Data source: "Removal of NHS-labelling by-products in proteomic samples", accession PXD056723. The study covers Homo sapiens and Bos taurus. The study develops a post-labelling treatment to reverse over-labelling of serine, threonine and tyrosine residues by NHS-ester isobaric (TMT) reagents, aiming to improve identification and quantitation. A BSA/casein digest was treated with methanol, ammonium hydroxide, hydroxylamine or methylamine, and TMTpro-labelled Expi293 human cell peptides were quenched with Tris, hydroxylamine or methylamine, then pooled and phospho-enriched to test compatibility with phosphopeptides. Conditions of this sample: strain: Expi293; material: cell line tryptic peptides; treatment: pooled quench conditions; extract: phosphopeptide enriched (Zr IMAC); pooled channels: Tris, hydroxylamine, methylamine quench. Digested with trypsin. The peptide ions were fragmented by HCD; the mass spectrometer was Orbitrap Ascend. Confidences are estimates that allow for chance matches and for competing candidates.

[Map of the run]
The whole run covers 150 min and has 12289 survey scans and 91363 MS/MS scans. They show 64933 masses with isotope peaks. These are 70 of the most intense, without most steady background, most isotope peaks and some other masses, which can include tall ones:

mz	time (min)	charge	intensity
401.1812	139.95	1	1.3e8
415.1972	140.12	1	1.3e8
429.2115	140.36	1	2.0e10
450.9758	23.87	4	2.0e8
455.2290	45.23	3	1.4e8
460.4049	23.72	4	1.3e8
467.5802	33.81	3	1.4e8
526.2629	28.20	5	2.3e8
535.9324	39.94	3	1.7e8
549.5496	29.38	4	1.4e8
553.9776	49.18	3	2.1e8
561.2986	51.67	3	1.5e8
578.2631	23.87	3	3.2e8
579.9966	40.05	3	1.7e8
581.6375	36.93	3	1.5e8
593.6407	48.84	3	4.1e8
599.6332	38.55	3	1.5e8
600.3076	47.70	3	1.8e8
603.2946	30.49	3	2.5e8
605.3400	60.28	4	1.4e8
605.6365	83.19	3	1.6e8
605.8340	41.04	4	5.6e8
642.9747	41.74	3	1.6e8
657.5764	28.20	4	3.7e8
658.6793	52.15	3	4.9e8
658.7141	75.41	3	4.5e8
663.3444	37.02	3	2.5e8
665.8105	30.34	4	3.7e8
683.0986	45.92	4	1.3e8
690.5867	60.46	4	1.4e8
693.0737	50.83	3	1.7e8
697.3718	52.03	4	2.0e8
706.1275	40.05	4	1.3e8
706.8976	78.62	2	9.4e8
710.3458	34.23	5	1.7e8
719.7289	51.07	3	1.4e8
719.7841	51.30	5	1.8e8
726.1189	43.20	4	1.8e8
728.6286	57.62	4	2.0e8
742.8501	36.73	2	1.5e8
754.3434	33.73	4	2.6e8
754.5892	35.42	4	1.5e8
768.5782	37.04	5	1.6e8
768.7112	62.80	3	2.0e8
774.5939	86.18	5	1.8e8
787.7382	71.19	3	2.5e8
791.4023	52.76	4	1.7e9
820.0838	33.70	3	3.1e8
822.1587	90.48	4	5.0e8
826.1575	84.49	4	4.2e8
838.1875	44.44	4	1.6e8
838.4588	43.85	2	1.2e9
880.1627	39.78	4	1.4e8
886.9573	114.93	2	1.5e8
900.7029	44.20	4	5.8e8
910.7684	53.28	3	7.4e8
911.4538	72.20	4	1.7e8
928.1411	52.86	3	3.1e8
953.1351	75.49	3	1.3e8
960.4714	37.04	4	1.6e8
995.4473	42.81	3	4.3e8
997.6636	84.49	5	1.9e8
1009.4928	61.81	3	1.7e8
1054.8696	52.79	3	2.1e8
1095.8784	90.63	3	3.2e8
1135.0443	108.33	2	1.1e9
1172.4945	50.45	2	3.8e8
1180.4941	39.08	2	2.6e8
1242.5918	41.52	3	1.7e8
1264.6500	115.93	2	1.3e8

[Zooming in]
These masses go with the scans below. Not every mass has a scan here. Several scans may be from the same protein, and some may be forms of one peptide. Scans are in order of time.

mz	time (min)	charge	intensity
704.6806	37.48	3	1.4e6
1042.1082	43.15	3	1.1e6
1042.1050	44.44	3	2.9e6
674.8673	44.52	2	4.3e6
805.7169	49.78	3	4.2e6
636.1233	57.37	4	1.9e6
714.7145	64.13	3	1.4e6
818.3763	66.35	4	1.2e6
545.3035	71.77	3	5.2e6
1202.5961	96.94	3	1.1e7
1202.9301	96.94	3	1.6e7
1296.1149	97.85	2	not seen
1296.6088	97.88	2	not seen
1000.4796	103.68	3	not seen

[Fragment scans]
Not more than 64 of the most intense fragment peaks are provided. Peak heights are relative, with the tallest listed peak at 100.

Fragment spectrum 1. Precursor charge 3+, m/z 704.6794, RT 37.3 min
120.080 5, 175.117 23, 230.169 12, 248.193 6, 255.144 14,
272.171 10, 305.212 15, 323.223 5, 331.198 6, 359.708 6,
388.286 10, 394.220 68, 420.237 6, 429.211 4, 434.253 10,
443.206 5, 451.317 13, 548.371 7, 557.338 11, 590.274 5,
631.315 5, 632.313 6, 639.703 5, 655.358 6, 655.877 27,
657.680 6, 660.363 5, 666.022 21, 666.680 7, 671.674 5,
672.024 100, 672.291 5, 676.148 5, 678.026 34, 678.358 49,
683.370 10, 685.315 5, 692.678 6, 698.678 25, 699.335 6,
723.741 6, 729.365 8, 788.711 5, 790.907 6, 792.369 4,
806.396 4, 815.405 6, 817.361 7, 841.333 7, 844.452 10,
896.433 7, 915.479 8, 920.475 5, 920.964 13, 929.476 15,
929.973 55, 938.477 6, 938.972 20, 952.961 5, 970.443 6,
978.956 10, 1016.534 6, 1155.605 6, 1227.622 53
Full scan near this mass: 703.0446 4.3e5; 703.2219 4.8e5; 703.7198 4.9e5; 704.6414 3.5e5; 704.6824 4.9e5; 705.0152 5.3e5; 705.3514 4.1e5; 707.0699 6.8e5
Fragment matches: y1 175.12, y2-NH3 255.14, y2 272.17, intact tag 305.21, b3(2+) 331.20, b4(2+) 359.71, b5-H3PO4(2+) 394.22, b1 434.25, b5(2+) 443.21, y5 557.34, b8-H2O(2+) 590.27, prec-H3PO4(3+) 672.02, prec-H2O(3+) 698.68, b12-H3PO4(2+) 729.37, y16-H3PO4(2+) 790.91, b14-H3PO4(2+) 815.41, y8 844.45, y9 915.48, b16-H3PO4(2+) 920.48, y10 1016.53, y12 1227.62
Peptide matches:
- [TMTpro]-EARGS[Phospho]PNTASAEATLPR (99%)
Protein: Integrator complex assembly factor BRAT1 (BRAT1, Q6PJG6)

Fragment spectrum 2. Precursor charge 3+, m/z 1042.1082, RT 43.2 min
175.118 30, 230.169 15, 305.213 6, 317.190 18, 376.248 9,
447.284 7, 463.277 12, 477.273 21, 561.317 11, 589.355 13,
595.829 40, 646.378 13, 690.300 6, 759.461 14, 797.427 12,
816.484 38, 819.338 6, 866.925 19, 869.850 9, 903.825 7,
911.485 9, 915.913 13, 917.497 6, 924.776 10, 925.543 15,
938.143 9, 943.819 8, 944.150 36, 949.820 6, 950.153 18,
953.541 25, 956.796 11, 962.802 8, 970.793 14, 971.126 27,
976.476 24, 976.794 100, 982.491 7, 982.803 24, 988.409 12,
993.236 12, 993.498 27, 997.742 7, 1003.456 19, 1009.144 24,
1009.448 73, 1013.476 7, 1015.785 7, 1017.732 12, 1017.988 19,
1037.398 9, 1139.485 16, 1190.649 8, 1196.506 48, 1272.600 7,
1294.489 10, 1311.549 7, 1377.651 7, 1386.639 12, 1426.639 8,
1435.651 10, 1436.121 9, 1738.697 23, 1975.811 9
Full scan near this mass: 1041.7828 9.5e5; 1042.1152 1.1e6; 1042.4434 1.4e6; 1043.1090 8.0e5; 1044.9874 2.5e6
Fragment matches: y1 175.12, intact tag 305.21, y3 317.19, b1 376.25, b2 447.28, b8(2+) 477.27, b10(2+) 561.32, b4 589.36, b11-H3PO4(2+) 595.83, b5 646.38, y6 690.30, b6 759.46, b7 816.48, y7 819.34, b17-H3PO4(2+) 866.93, y18-H3PO4(2+) 869.85, b17(2+) 915.91, a8 925.54, b8 953.54, prec-H3PO4(3+) 1009.45, y21-H3PO4(2+) 1037.40, y11-H3PO4 1139.49, b11-H3PO4 1190.65, y12-H3PO4 1196.51, y12 1294.49, y18-H3PO4 1738.70
Peptide matches:
- [TMTpro]-AAAAGLGHPAS[Phospho]PGGSEDGPPGS[Phospho]EEEDAAR (99%)
Protein: AT-rich interactive domain-containing protein 3A (ARID3A, Q99856)

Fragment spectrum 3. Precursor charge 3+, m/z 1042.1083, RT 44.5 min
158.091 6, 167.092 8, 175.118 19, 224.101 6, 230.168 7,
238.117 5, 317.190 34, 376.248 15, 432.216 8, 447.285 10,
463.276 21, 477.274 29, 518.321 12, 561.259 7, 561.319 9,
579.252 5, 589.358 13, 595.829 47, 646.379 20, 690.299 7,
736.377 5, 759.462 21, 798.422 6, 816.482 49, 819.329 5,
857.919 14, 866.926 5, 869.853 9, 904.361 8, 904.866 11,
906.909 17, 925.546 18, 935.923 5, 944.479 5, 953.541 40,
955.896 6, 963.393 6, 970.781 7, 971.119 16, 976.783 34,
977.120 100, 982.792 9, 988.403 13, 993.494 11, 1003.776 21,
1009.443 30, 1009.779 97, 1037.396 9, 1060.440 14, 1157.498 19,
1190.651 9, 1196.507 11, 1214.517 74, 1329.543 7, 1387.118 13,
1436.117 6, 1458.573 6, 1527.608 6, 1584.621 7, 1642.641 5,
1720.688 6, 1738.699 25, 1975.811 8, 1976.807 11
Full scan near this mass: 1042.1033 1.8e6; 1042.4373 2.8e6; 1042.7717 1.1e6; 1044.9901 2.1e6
The same precursor as scan 2. A modification may sit on another residue here, which would move the fragments between the two sites. The peaks in common include that scan's b6, b7, b8, b8(2+), b10(2+), y1, y3 and y6.
Fragment matches: y1-NH3 158.09, y1 175.12, y3 317.19, b1 376.25, y4 432.22, b2 447.29, b8(2+) 477.27, b3 518.32, y5 561.26, b10(2+) 561.32, y11(2+) 579.25, b4 589.36, b11-H3PO4(2+) 595.83, b5 646.38, y6 690.30, b6 759.46, b7 816.48, y18-H3PO4(2+) 869.85, b17-H3PO4(2+) 906.91, a8 925.55, b8 953.54, b17(2+) 955.90, y9 963.39, prec-H3PO4(3+) 1009.44, prec-H3PO4(3+)+i 1009.78, y21-H3PO4(2+) 1037.40, y10 1060.44, y11 1157.50, b11-H3PO4 1190.65, y12-H2O 1196.51, y12 1214.52, y13 1329.54, y14 1458.57, y15-H3PO4 1527.61, y16-H3PO4 1584.62, y18-H3PO4 1738.70
Peptide matches:
- [TMTpro]-AAAAGLGHPAS[Phospho]PGGS[Phospho]EDGPPGSEEEDAAR (99%)
Protein: AT-rich interactive domain-containing protein 3A (ARID3A, Q99856)

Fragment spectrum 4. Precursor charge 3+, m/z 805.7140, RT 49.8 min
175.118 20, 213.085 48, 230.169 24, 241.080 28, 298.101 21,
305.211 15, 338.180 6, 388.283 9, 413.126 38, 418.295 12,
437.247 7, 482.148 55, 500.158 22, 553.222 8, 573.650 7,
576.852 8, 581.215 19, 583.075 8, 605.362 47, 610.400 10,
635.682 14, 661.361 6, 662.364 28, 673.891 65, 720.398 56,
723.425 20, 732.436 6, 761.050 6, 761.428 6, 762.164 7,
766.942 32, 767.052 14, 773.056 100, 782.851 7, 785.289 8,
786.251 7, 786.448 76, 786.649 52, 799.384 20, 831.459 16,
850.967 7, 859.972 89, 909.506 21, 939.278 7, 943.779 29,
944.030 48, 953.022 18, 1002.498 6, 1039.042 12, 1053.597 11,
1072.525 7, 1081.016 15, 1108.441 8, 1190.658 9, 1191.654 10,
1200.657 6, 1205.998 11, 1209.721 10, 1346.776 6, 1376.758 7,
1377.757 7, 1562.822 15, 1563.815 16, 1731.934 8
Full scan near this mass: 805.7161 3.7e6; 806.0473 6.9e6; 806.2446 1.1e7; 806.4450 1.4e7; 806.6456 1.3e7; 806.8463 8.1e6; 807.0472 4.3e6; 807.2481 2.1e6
Fragment matches: y1 175.12, b2-H3PO4 241.08, b3-H3PO4 298.10, intact tag 305.21, y2 338.18, b4-H3PO4 413.13, y3 437.25, b5-H3PO4 500.16, y7(2+) 576.85, y8(2+) 605.36, y9(2+) 673.89, y6 720.40, y10(2+) 723.43, y11(2+) 766.94, prec-H3PO4(3+) 773.06, b8-H3PO4 785.29, b13-H3PO4(2+) 799.38, y12(2+) 831.46, y13-H2O(2+) 850.97, y13(2+) 859.97, y14(2+) 909.51, y15(2+) 953.02, y17(2+) 1039.04, b11-H3PO4 1108.44, y8 1209.72, y9 1346.78
Peptide matches:
- [Acetyl]-S[Phospho]EGDSVGESVHGK[TMTpro]PSVVYR (99%)
Protein: Protein RER1 (RER1, O15258)

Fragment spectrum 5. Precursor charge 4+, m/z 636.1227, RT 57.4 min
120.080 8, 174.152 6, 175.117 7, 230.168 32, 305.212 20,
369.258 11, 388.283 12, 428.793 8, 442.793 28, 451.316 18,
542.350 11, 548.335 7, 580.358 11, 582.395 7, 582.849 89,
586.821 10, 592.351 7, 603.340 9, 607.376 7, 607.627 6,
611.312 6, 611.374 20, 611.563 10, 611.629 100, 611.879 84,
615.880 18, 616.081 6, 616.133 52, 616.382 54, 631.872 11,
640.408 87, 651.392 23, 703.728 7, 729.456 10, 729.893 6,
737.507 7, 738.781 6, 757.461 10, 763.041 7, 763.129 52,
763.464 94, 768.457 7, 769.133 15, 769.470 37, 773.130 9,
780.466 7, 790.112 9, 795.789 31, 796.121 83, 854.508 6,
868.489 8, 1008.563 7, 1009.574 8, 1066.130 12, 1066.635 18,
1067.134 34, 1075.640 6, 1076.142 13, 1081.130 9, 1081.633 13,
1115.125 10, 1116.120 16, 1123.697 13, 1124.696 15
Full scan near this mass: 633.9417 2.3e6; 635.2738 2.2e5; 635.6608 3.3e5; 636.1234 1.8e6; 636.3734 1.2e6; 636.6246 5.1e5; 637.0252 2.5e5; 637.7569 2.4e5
Fragment matches: immonium F 120.08, intact tag 305.21, b1(2+) 369.26, b2(2+) 442.79, y1 451.32, y4(2+) 542.35, b4(2+) 548.34, y2 580.36, b5-H3PO4(2+) 582.85, prec-H3PO4(4+) 611.63, prec-H3PO4(4+)+i 611.88, prec-NH3(4+) 631.87, y6(2+) 640.41, y3 651.39, b7(2+) 729.89, b1 737.51, y9-H3PO4(2+) 780.47
Peptide matches:
- [TMTpro]-K[TMTpro]FPNS[Phospho]PVK[TMTpro]AEK[TMTpro] (99%)
Protein: Terminal uridylyltransferase 4 (TUT4, Q5TAX3)

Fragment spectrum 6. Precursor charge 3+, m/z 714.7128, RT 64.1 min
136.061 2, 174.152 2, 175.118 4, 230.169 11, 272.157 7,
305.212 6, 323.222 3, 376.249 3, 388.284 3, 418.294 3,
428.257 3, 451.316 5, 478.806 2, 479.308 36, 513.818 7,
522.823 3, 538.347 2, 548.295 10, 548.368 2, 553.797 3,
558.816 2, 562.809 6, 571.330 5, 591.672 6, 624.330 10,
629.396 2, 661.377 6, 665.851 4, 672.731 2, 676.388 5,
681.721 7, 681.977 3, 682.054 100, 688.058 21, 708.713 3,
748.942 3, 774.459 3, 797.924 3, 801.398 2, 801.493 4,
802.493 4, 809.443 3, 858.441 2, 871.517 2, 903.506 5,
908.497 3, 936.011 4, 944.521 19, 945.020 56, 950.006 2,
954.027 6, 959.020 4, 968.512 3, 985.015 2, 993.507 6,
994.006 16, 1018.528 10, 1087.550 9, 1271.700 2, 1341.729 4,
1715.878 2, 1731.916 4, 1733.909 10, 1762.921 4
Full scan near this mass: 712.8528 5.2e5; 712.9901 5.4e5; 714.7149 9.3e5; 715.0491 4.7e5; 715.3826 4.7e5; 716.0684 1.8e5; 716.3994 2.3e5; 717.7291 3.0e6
Fragment matches: y1 175.12, intact tag 305.21, b2 548.30, y7-H2O(2+) 553.80, b3 661.38, prec-H2O(3+) 708.71, b4 774.46, y11(2+) 797.92, b6 1018.53, b7-H2O 1087.55
Peptide matches:
- [TMTpro]-ENIIDESGM[Oxidation]PK[TMTpro]ER (45%)
- other (55%)
Protein: T cell receptor beta variable 18 (TRBV18, A0A087X0M5), if the peptide is right

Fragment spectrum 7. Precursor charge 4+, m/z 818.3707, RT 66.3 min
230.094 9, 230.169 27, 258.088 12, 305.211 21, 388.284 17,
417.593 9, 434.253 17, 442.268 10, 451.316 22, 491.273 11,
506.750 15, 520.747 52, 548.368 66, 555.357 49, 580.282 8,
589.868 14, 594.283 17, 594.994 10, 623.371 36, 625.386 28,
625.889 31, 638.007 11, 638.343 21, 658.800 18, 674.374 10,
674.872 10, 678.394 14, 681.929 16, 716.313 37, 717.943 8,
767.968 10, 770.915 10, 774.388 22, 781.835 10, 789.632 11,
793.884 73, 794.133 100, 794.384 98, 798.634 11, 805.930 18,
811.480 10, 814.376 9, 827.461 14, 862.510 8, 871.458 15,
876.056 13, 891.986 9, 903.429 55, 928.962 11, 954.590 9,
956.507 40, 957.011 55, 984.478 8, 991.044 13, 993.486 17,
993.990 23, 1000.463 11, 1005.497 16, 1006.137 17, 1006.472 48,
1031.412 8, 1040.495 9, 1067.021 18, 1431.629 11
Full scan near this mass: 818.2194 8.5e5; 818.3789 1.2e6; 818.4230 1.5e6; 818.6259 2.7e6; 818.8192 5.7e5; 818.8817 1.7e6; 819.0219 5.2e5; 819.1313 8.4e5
Fragment matches: intact tag 305.21, b1 434.25, y1 451.32, b2 491.27, b7(2+) 520.75, y2 548.37, b8(2+) 594.28, b9(2+) 658.80, y6(2+) 678.39, b10(2+) 716.31, b5 774.39, b11(2+) 781.84, prec-H3PO4(4+) 793.88, prec-H3PO4(4+)+i 794.13, prec-H3PO4(4+)+2i 794.38, y9-H3PO4(2+) 805.93, y10-H3PO4(2+) 871.46, y16(3+) 876.06, b6 903.43, y11-H3PO4(2+) 928.96, y12-H3PO4(2+) 993.49, y12-H3PO4(2+)+i 993.99, b16-H3PO4(2+) 1031.41, b7 1040.50, y13-H3PO4(2+) 1067.02, b10 1431.63
Peptide matches:
- [TMTpro]-EGPGEEHFEDMAS[Phospho]DEDMK[TMTpro]PK[TMTpro] (99%)
Protein: AT-rich interactive domain-containing protein 3A (ARID3A, Q99856)

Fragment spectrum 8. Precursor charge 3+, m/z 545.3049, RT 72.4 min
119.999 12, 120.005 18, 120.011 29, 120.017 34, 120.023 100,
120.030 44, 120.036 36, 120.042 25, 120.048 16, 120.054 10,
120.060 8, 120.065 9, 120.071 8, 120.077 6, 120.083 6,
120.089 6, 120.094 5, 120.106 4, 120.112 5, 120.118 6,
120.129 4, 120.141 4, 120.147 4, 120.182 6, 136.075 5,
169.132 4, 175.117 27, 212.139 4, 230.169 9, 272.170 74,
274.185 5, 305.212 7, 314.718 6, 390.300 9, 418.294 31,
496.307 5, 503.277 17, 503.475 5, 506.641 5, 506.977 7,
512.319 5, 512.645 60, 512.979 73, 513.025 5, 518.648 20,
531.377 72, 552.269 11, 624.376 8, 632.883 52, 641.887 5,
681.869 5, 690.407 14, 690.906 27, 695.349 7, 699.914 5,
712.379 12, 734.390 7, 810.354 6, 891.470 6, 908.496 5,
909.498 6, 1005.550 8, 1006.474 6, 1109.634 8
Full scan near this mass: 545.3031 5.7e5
Fragment matches: y1 175.12, y2 272.17, intact tag 305.21, a1 390.30, b1 418.29, y10-H3PO4(2+) 503.28, prec-H3PO4(3+) 512.65, prec-H3PO4(3+)+i 512.98, b2 531.38, y10(2+) 552.27, b10-H3PO4(2+) 632.88, b10(2+) 681.87, y7-H3PO4 712.38, y7 810.35, y9-H3PO4 908.50, y10-H3PO4 1005.55, y9 1006.47
Peptide matches:
- [TMTpro]-LLPPVGTGRS[Phospho]PR (98%)
Protein: Uridine-cytidine kinase-like 1 (UCKL1, Q9NWZ5)

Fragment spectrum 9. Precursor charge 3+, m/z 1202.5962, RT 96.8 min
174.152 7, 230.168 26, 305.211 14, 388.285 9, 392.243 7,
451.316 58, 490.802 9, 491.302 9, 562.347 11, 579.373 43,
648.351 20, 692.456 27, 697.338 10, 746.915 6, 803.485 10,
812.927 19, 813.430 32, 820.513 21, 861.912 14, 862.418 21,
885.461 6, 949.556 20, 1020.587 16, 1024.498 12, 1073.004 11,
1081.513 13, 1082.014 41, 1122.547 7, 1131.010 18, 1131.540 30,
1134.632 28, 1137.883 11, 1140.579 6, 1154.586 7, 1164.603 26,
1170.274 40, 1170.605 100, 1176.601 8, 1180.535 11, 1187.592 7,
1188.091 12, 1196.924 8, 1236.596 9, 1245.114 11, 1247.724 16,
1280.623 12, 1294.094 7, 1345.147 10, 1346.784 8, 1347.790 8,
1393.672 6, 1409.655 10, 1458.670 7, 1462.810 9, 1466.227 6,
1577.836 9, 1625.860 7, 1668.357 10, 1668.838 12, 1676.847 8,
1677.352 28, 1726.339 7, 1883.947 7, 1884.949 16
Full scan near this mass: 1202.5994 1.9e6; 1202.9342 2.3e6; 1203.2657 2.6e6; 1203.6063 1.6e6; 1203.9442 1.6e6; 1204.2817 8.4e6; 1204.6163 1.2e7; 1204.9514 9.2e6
Fragment matches: intact tag 305.21, b1 392.24, y1 451.32, b4-H3PO4(2+) 490.80, b4-H3PO4(2+)+i 491.30, y2-NH3 562.35, y2 579.37, b7-H3PO4(2+) 648.35, y3 692.46, b7(2+) 697.34, y4-NH3 803.49, b10-H3PO4(2+) 812.93, b10-H3PO4(2+)+i 813.43, y4 820.51, b10(2+) 861.91, b10(2+)+i 862.42, y5 949.56, y6 1020.59, b15-H3PO4(2+) 1081.51, y7 1134.63, b17-H3PO4(2+) 1187.59, b17-H3PO4(2+)+i 1188.09, prec-NH3(3+) 1196.92, y8 1247.72, y9 1346.78, y9+i 1347.79, b7 1393.67, y14 1883.95, y14+i 1884.95
Peptide matches:
- [TMTpro]-SS[Phospho]K[TMTpro]SAEDLTDGSYDDVLNAEQLQK[TMTpro] (50%)
- [TMTpro]-SSK[TMTpro]S[Phospho]AEDLTDGSYDDVLNAEQLQK[TMTpro] (45%)
These differ only in where the modification sits.
Protein: Isoform 2 of Armadillo repeat-containing protein 10 (ARMC10, Q8N2F6-2) (or a close relative)

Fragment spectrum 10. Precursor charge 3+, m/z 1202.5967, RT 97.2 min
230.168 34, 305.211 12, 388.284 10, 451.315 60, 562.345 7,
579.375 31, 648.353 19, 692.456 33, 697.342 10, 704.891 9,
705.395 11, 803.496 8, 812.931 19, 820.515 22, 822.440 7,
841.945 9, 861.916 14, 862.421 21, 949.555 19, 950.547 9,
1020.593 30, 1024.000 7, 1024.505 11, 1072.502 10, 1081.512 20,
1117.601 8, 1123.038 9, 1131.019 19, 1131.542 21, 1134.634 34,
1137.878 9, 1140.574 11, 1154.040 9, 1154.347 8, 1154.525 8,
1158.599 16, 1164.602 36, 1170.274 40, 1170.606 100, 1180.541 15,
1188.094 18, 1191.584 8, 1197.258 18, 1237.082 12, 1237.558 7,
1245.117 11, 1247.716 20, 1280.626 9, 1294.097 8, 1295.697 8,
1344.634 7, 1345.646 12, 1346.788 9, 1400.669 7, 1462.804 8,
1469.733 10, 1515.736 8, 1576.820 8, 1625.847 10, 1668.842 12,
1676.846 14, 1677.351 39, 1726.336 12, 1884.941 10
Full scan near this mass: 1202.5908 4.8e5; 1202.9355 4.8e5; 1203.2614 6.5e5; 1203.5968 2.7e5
Fragment matches: intact tag 305.21, y1 451.32, y2-NH3 562.35, y2 579.38, b7-H3PO4(2+) 648.35, y3 692.46, b7(2+) 697.34, b8-H3PO4(2+) 704.89, b8-H3PO4(2+)+i 705.40, y4-NH3 803.50, b10-H3PO4(2+) 812.93, y4 820.52, b10(2+) 861.92, b10(2+)+i 862.42, y5 949.56, y6 1020.59, b14-H3PO4(2+) 1024.00, b14-H3PO4(2+)+i 1024.51, b15-H3PO4(2+) 1081.51, y7-NH3 1117.60, y7 1134.63, y8 1247.72, b7-H3PO4 1295.70, y9 1346.79, y11 1576.82
Peptide matches:
- [TMTpro]-S[Phospho]SK[TMTpro]SAEDLTDGSYDDVLNAEQLQK[TMTpro] (50%)
- [TMTpro]-SSK[TMTpro]S[Phospho]AEDLTDGSYDDVLNAEQLQK[TMTpro] (25%)
- [TMTpro]-SS[Phospho]K[TMTpro]SAEDLTDGSYDDVLNAEQLQK[TMTpro] (25%)
These differ only in where the modification sits.
Protein: Isoform 2 of Armadillo repeat-containing protein 10 (ARMC10, Q8N2F6-2) (or a close relative)

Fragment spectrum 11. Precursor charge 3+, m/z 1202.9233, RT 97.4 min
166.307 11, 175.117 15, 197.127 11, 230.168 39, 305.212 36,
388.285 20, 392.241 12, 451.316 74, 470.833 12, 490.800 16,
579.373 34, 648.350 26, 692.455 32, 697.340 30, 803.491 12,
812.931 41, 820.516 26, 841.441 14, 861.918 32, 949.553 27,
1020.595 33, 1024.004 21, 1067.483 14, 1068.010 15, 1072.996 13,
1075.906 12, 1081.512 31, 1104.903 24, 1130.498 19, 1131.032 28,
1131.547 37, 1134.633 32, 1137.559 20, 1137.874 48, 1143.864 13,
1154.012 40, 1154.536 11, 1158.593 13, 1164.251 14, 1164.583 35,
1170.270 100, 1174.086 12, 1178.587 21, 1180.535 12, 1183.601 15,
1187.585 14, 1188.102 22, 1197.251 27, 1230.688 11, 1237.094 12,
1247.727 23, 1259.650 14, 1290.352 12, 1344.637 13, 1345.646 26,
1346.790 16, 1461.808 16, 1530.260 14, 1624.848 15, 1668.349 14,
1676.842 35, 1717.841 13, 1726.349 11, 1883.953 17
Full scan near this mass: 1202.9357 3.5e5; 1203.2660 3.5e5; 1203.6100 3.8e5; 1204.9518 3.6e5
Fragment matches: intact tag 305.21, b1 392.24, y1 451.32, b4-H3PO4(2+) 490.80, y2 579.37, b7-H3PO4(2+) 648.35, y3 692.46, b7(2+) 697.34, y4-NH3 803.49, b10-H3PO4(2+) 812.93, y4 820.52, b11-H3PO4(2+) 841.44, b10(2+) 861.92, y5 949.55, y6 1020.60, b14-H3PO4(2+) 1024.00, b14(2+) 1073.00, b15-H3PO4(2+) 1081.51, b15(2+) 1130.50, b16-H3PO4(2+) 1131.03, y7 1134.63, y18(2+) 1164.58, b17-H3PO4(2+) 1187.59, y8-NH3 1230.69, y8 1247.73, b20-H3PO4(2+) 1344.64, y9 1346.79, y10 1461.81, b10-H3PO4 1624.85, y14 1883.95
Peptide matches:
- [TMTpro]-SSK[TMTpro]S[Phospho]AEDLTDGSYDDVLNAEQLQK[TMTpro] via the M+1 peak (50%)
- [TMTpro]-SS[Phospho]K[TMTpro]SAEDLTDGSYDDVLNAEQLQK[TMTpro] via the M+1 peak (40%)
- [TMTpro]-S[Phospho]SK[TMTpro]SAEDLTDGSYDDVLNAEQLQK[TMTpro] via the M+1 peak (10%)
These differ only in where the modification sits.
Protein: Isoform 2 of Armadillo repeat-containing protein 10 (ARMC10, Q8N2F6-2) (or a close relative)

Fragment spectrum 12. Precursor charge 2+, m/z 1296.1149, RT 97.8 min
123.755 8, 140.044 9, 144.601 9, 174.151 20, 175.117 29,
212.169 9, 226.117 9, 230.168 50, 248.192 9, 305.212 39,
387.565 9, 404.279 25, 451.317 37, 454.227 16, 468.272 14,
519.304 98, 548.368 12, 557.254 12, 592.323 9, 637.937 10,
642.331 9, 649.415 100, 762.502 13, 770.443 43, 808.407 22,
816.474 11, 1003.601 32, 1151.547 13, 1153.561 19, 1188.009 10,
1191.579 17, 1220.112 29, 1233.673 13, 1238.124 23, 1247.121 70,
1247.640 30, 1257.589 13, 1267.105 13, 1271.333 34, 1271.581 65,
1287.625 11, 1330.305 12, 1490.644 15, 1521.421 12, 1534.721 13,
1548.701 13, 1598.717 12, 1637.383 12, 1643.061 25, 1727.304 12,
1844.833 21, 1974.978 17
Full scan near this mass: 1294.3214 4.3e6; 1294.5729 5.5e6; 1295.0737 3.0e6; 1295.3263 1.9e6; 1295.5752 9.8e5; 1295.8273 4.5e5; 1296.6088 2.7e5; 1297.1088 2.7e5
Fragment matches: intact tag 305.21, b1 404.28, y1 451.32, b2 519.30, y3 649.42, y4 762.50, b5 816.47, y7 1003.60, b8 1191.58, prec-H3PO4(2+) 1247.12, b11-H3PO4 1490.64, b15-H3PO4 1844.83
Peptide matches:
- [TMTpro]-VDPSLMEDS[Phospho]DDGPSLPTK[TMTpro] (98%)
Protein: Protein RER1 (RER1, O15258)

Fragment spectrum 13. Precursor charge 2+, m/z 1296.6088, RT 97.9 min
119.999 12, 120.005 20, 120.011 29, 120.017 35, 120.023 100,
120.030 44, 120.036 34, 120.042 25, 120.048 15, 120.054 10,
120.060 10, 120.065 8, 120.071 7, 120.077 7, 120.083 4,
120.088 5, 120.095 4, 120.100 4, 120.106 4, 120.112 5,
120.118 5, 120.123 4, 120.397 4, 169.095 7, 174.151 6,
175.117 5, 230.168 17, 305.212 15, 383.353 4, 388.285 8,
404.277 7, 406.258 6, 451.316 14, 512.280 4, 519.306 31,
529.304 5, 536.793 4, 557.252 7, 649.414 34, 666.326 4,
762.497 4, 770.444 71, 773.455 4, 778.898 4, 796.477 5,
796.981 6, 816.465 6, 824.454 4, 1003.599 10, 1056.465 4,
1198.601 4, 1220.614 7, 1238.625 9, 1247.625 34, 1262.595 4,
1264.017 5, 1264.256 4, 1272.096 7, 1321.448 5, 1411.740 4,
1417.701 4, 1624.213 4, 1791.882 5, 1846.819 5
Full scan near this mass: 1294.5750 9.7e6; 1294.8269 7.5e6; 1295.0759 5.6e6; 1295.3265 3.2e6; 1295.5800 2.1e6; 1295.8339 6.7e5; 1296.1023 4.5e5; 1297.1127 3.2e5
Fragment matches: intact tag 305.21, b1 404.28, y1 451.32, b2 519.31, y3 649.41, y4 762.50, b5 816.47, y7 1003.60, y11-H3PO4 1417.70
Peptide matches:
- [TMTpro]-VDPSLMEDS[Phospho]DDGPSLPTK[TMTpro] via the M+1 peak (85%)
- other (15%)
Protein: Protein RER1 (RER1, O15258)

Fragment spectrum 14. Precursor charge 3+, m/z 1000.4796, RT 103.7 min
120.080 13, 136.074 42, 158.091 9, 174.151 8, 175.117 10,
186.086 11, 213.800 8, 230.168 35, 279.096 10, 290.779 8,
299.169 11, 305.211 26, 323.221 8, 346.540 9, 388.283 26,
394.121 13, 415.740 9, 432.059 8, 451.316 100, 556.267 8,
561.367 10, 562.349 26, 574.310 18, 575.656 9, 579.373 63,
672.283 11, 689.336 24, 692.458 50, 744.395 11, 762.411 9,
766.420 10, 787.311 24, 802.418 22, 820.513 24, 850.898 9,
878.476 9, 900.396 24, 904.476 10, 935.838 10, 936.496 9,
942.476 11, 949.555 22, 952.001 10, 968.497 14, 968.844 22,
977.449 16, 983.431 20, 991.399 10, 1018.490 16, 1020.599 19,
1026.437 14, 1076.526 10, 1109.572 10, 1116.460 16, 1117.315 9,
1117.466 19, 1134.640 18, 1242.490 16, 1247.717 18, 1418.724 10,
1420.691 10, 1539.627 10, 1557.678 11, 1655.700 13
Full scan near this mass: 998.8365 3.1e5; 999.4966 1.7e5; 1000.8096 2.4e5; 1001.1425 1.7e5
Fragment matches: immonium Y 136.07, int NA-CO 158.09, int NA 186.09, int YD 279.10, int LNA 299.17, intact tag 305.21, int YDD 394.12, y1 451.32, y2-H2O 561.37, y2-NH3 562.35, b3-H3PO4 574.31, y2 579.37, b3 672.28, b4-H3PO4 689.34, y3 692.46, b4 787.31, b5-H3PO4 802.42, y4 820.51, b5 900.40, y14(2+) 942.48, y5 949.56, b6-H2O 983.43, b7-H3PO4 1018.49, y6 1020.60, b7 1116.46, b7+i 1117.47, y7 1134.64, y8 1247.72
Peptide matches:
- [TMTpro]-S[Phospho]AEDLTDGSYDDVLNAEQLQK[TMTpro] (99%)
Protein: Isoform 2 of Armadillo repeat-containing protein 10 (ARMC10, Q8N2F6-2) (or a close relative)

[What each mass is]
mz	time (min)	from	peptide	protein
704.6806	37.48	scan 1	[TMTpro]-EARGS[Phospho]PNTASAEATLPR	BRAT1
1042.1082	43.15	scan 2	[TMTpro]-AAAAGLGHPAS[Phospho]PGGSEDGPPGS[Phospho]EEEDAAR	ARID3A
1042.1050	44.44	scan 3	[TMTpro]-AAAAGLGHPAS[Phospho]PGGS[Phospho]EDGPPGSEEEDAAR	ARID3A
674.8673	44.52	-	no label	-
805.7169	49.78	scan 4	[Acetyl]-S[Phospho]EGDSVGESVHGK[TMTpro]PSVVYR	RER1
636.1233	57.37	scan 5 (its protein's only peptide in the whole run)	[TMTpro]-K[TMTpro]FPNS[Phospho]PVK[TMTpro]AEK[TMTpro]	TUT4 (rests on one peptide)
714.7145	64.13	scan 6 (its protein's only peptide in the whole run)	[TMTpro]-ENIIDESGM[Oxidation]PK[TMTpro]ER (only a guess)	TRBV18, if the peptide is right (rests on one peptide)
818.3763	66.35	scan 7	[TMTpro]-EGPGEEHFEDMAS[Phospho]DEDMK[TMTpro]PK[TMTpro]	ARID3A
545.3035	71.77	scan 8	[TMTpro]-LLPPVGTGRS[Phospho]PR	UCKL1
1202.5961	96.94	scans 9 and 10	[TMTpro]-SS[Phospho]K[TMTpro]SAEDLTDGSYDDVLNAEQLQK[TMTpro] (site uncertain)	ARMC10 (or a close relative)
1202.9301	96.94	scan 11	[TMTpro]-SSK[TMTpro]S[Phospho]AEDLTDGSYDDVLNAEQLQK[TMTpro] via the M+1 peak (site uncertain)	ARMC10 (or a close relative)
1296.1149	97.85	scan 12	[TMTpro]-VDPSLMEDS[Phospho]DDGPSLPTK[TMTpro]	RER1
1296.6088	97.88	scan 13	[TMTpro]-VDPSLMEDS[Phospho]DDGPSLPTK[TMTpro] via the M+1 peak	RER1
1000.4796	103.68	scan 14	[TMTpro]-S[Phospho]AEDLTDGSYDDVLNAEQLQK[TMTpro]	ARMC10 (or a close relative)

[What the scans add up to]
- Scans 2, 3 and 7: 2 peptides of AT-rich interactive domain-containing protein 3A (ARID3A, Q99856). These scans cover residues 67-95 and 107-126 of its 593 residues.
- Scans 4, 12 and 13: 2 peptides of Protein RER1 (RER1, O15258). These scans cover residues 2-20 and 87-104 of its 196 residues.
- Scans 9, 10, 11 and 14: 2 peptides of Isoform 2 of Armadillo repeat-containing protein 10 (ARMC10, Q8N2F6-2). These scans cover residues 42-65 of its 308 residues. Each could also come from a close relative.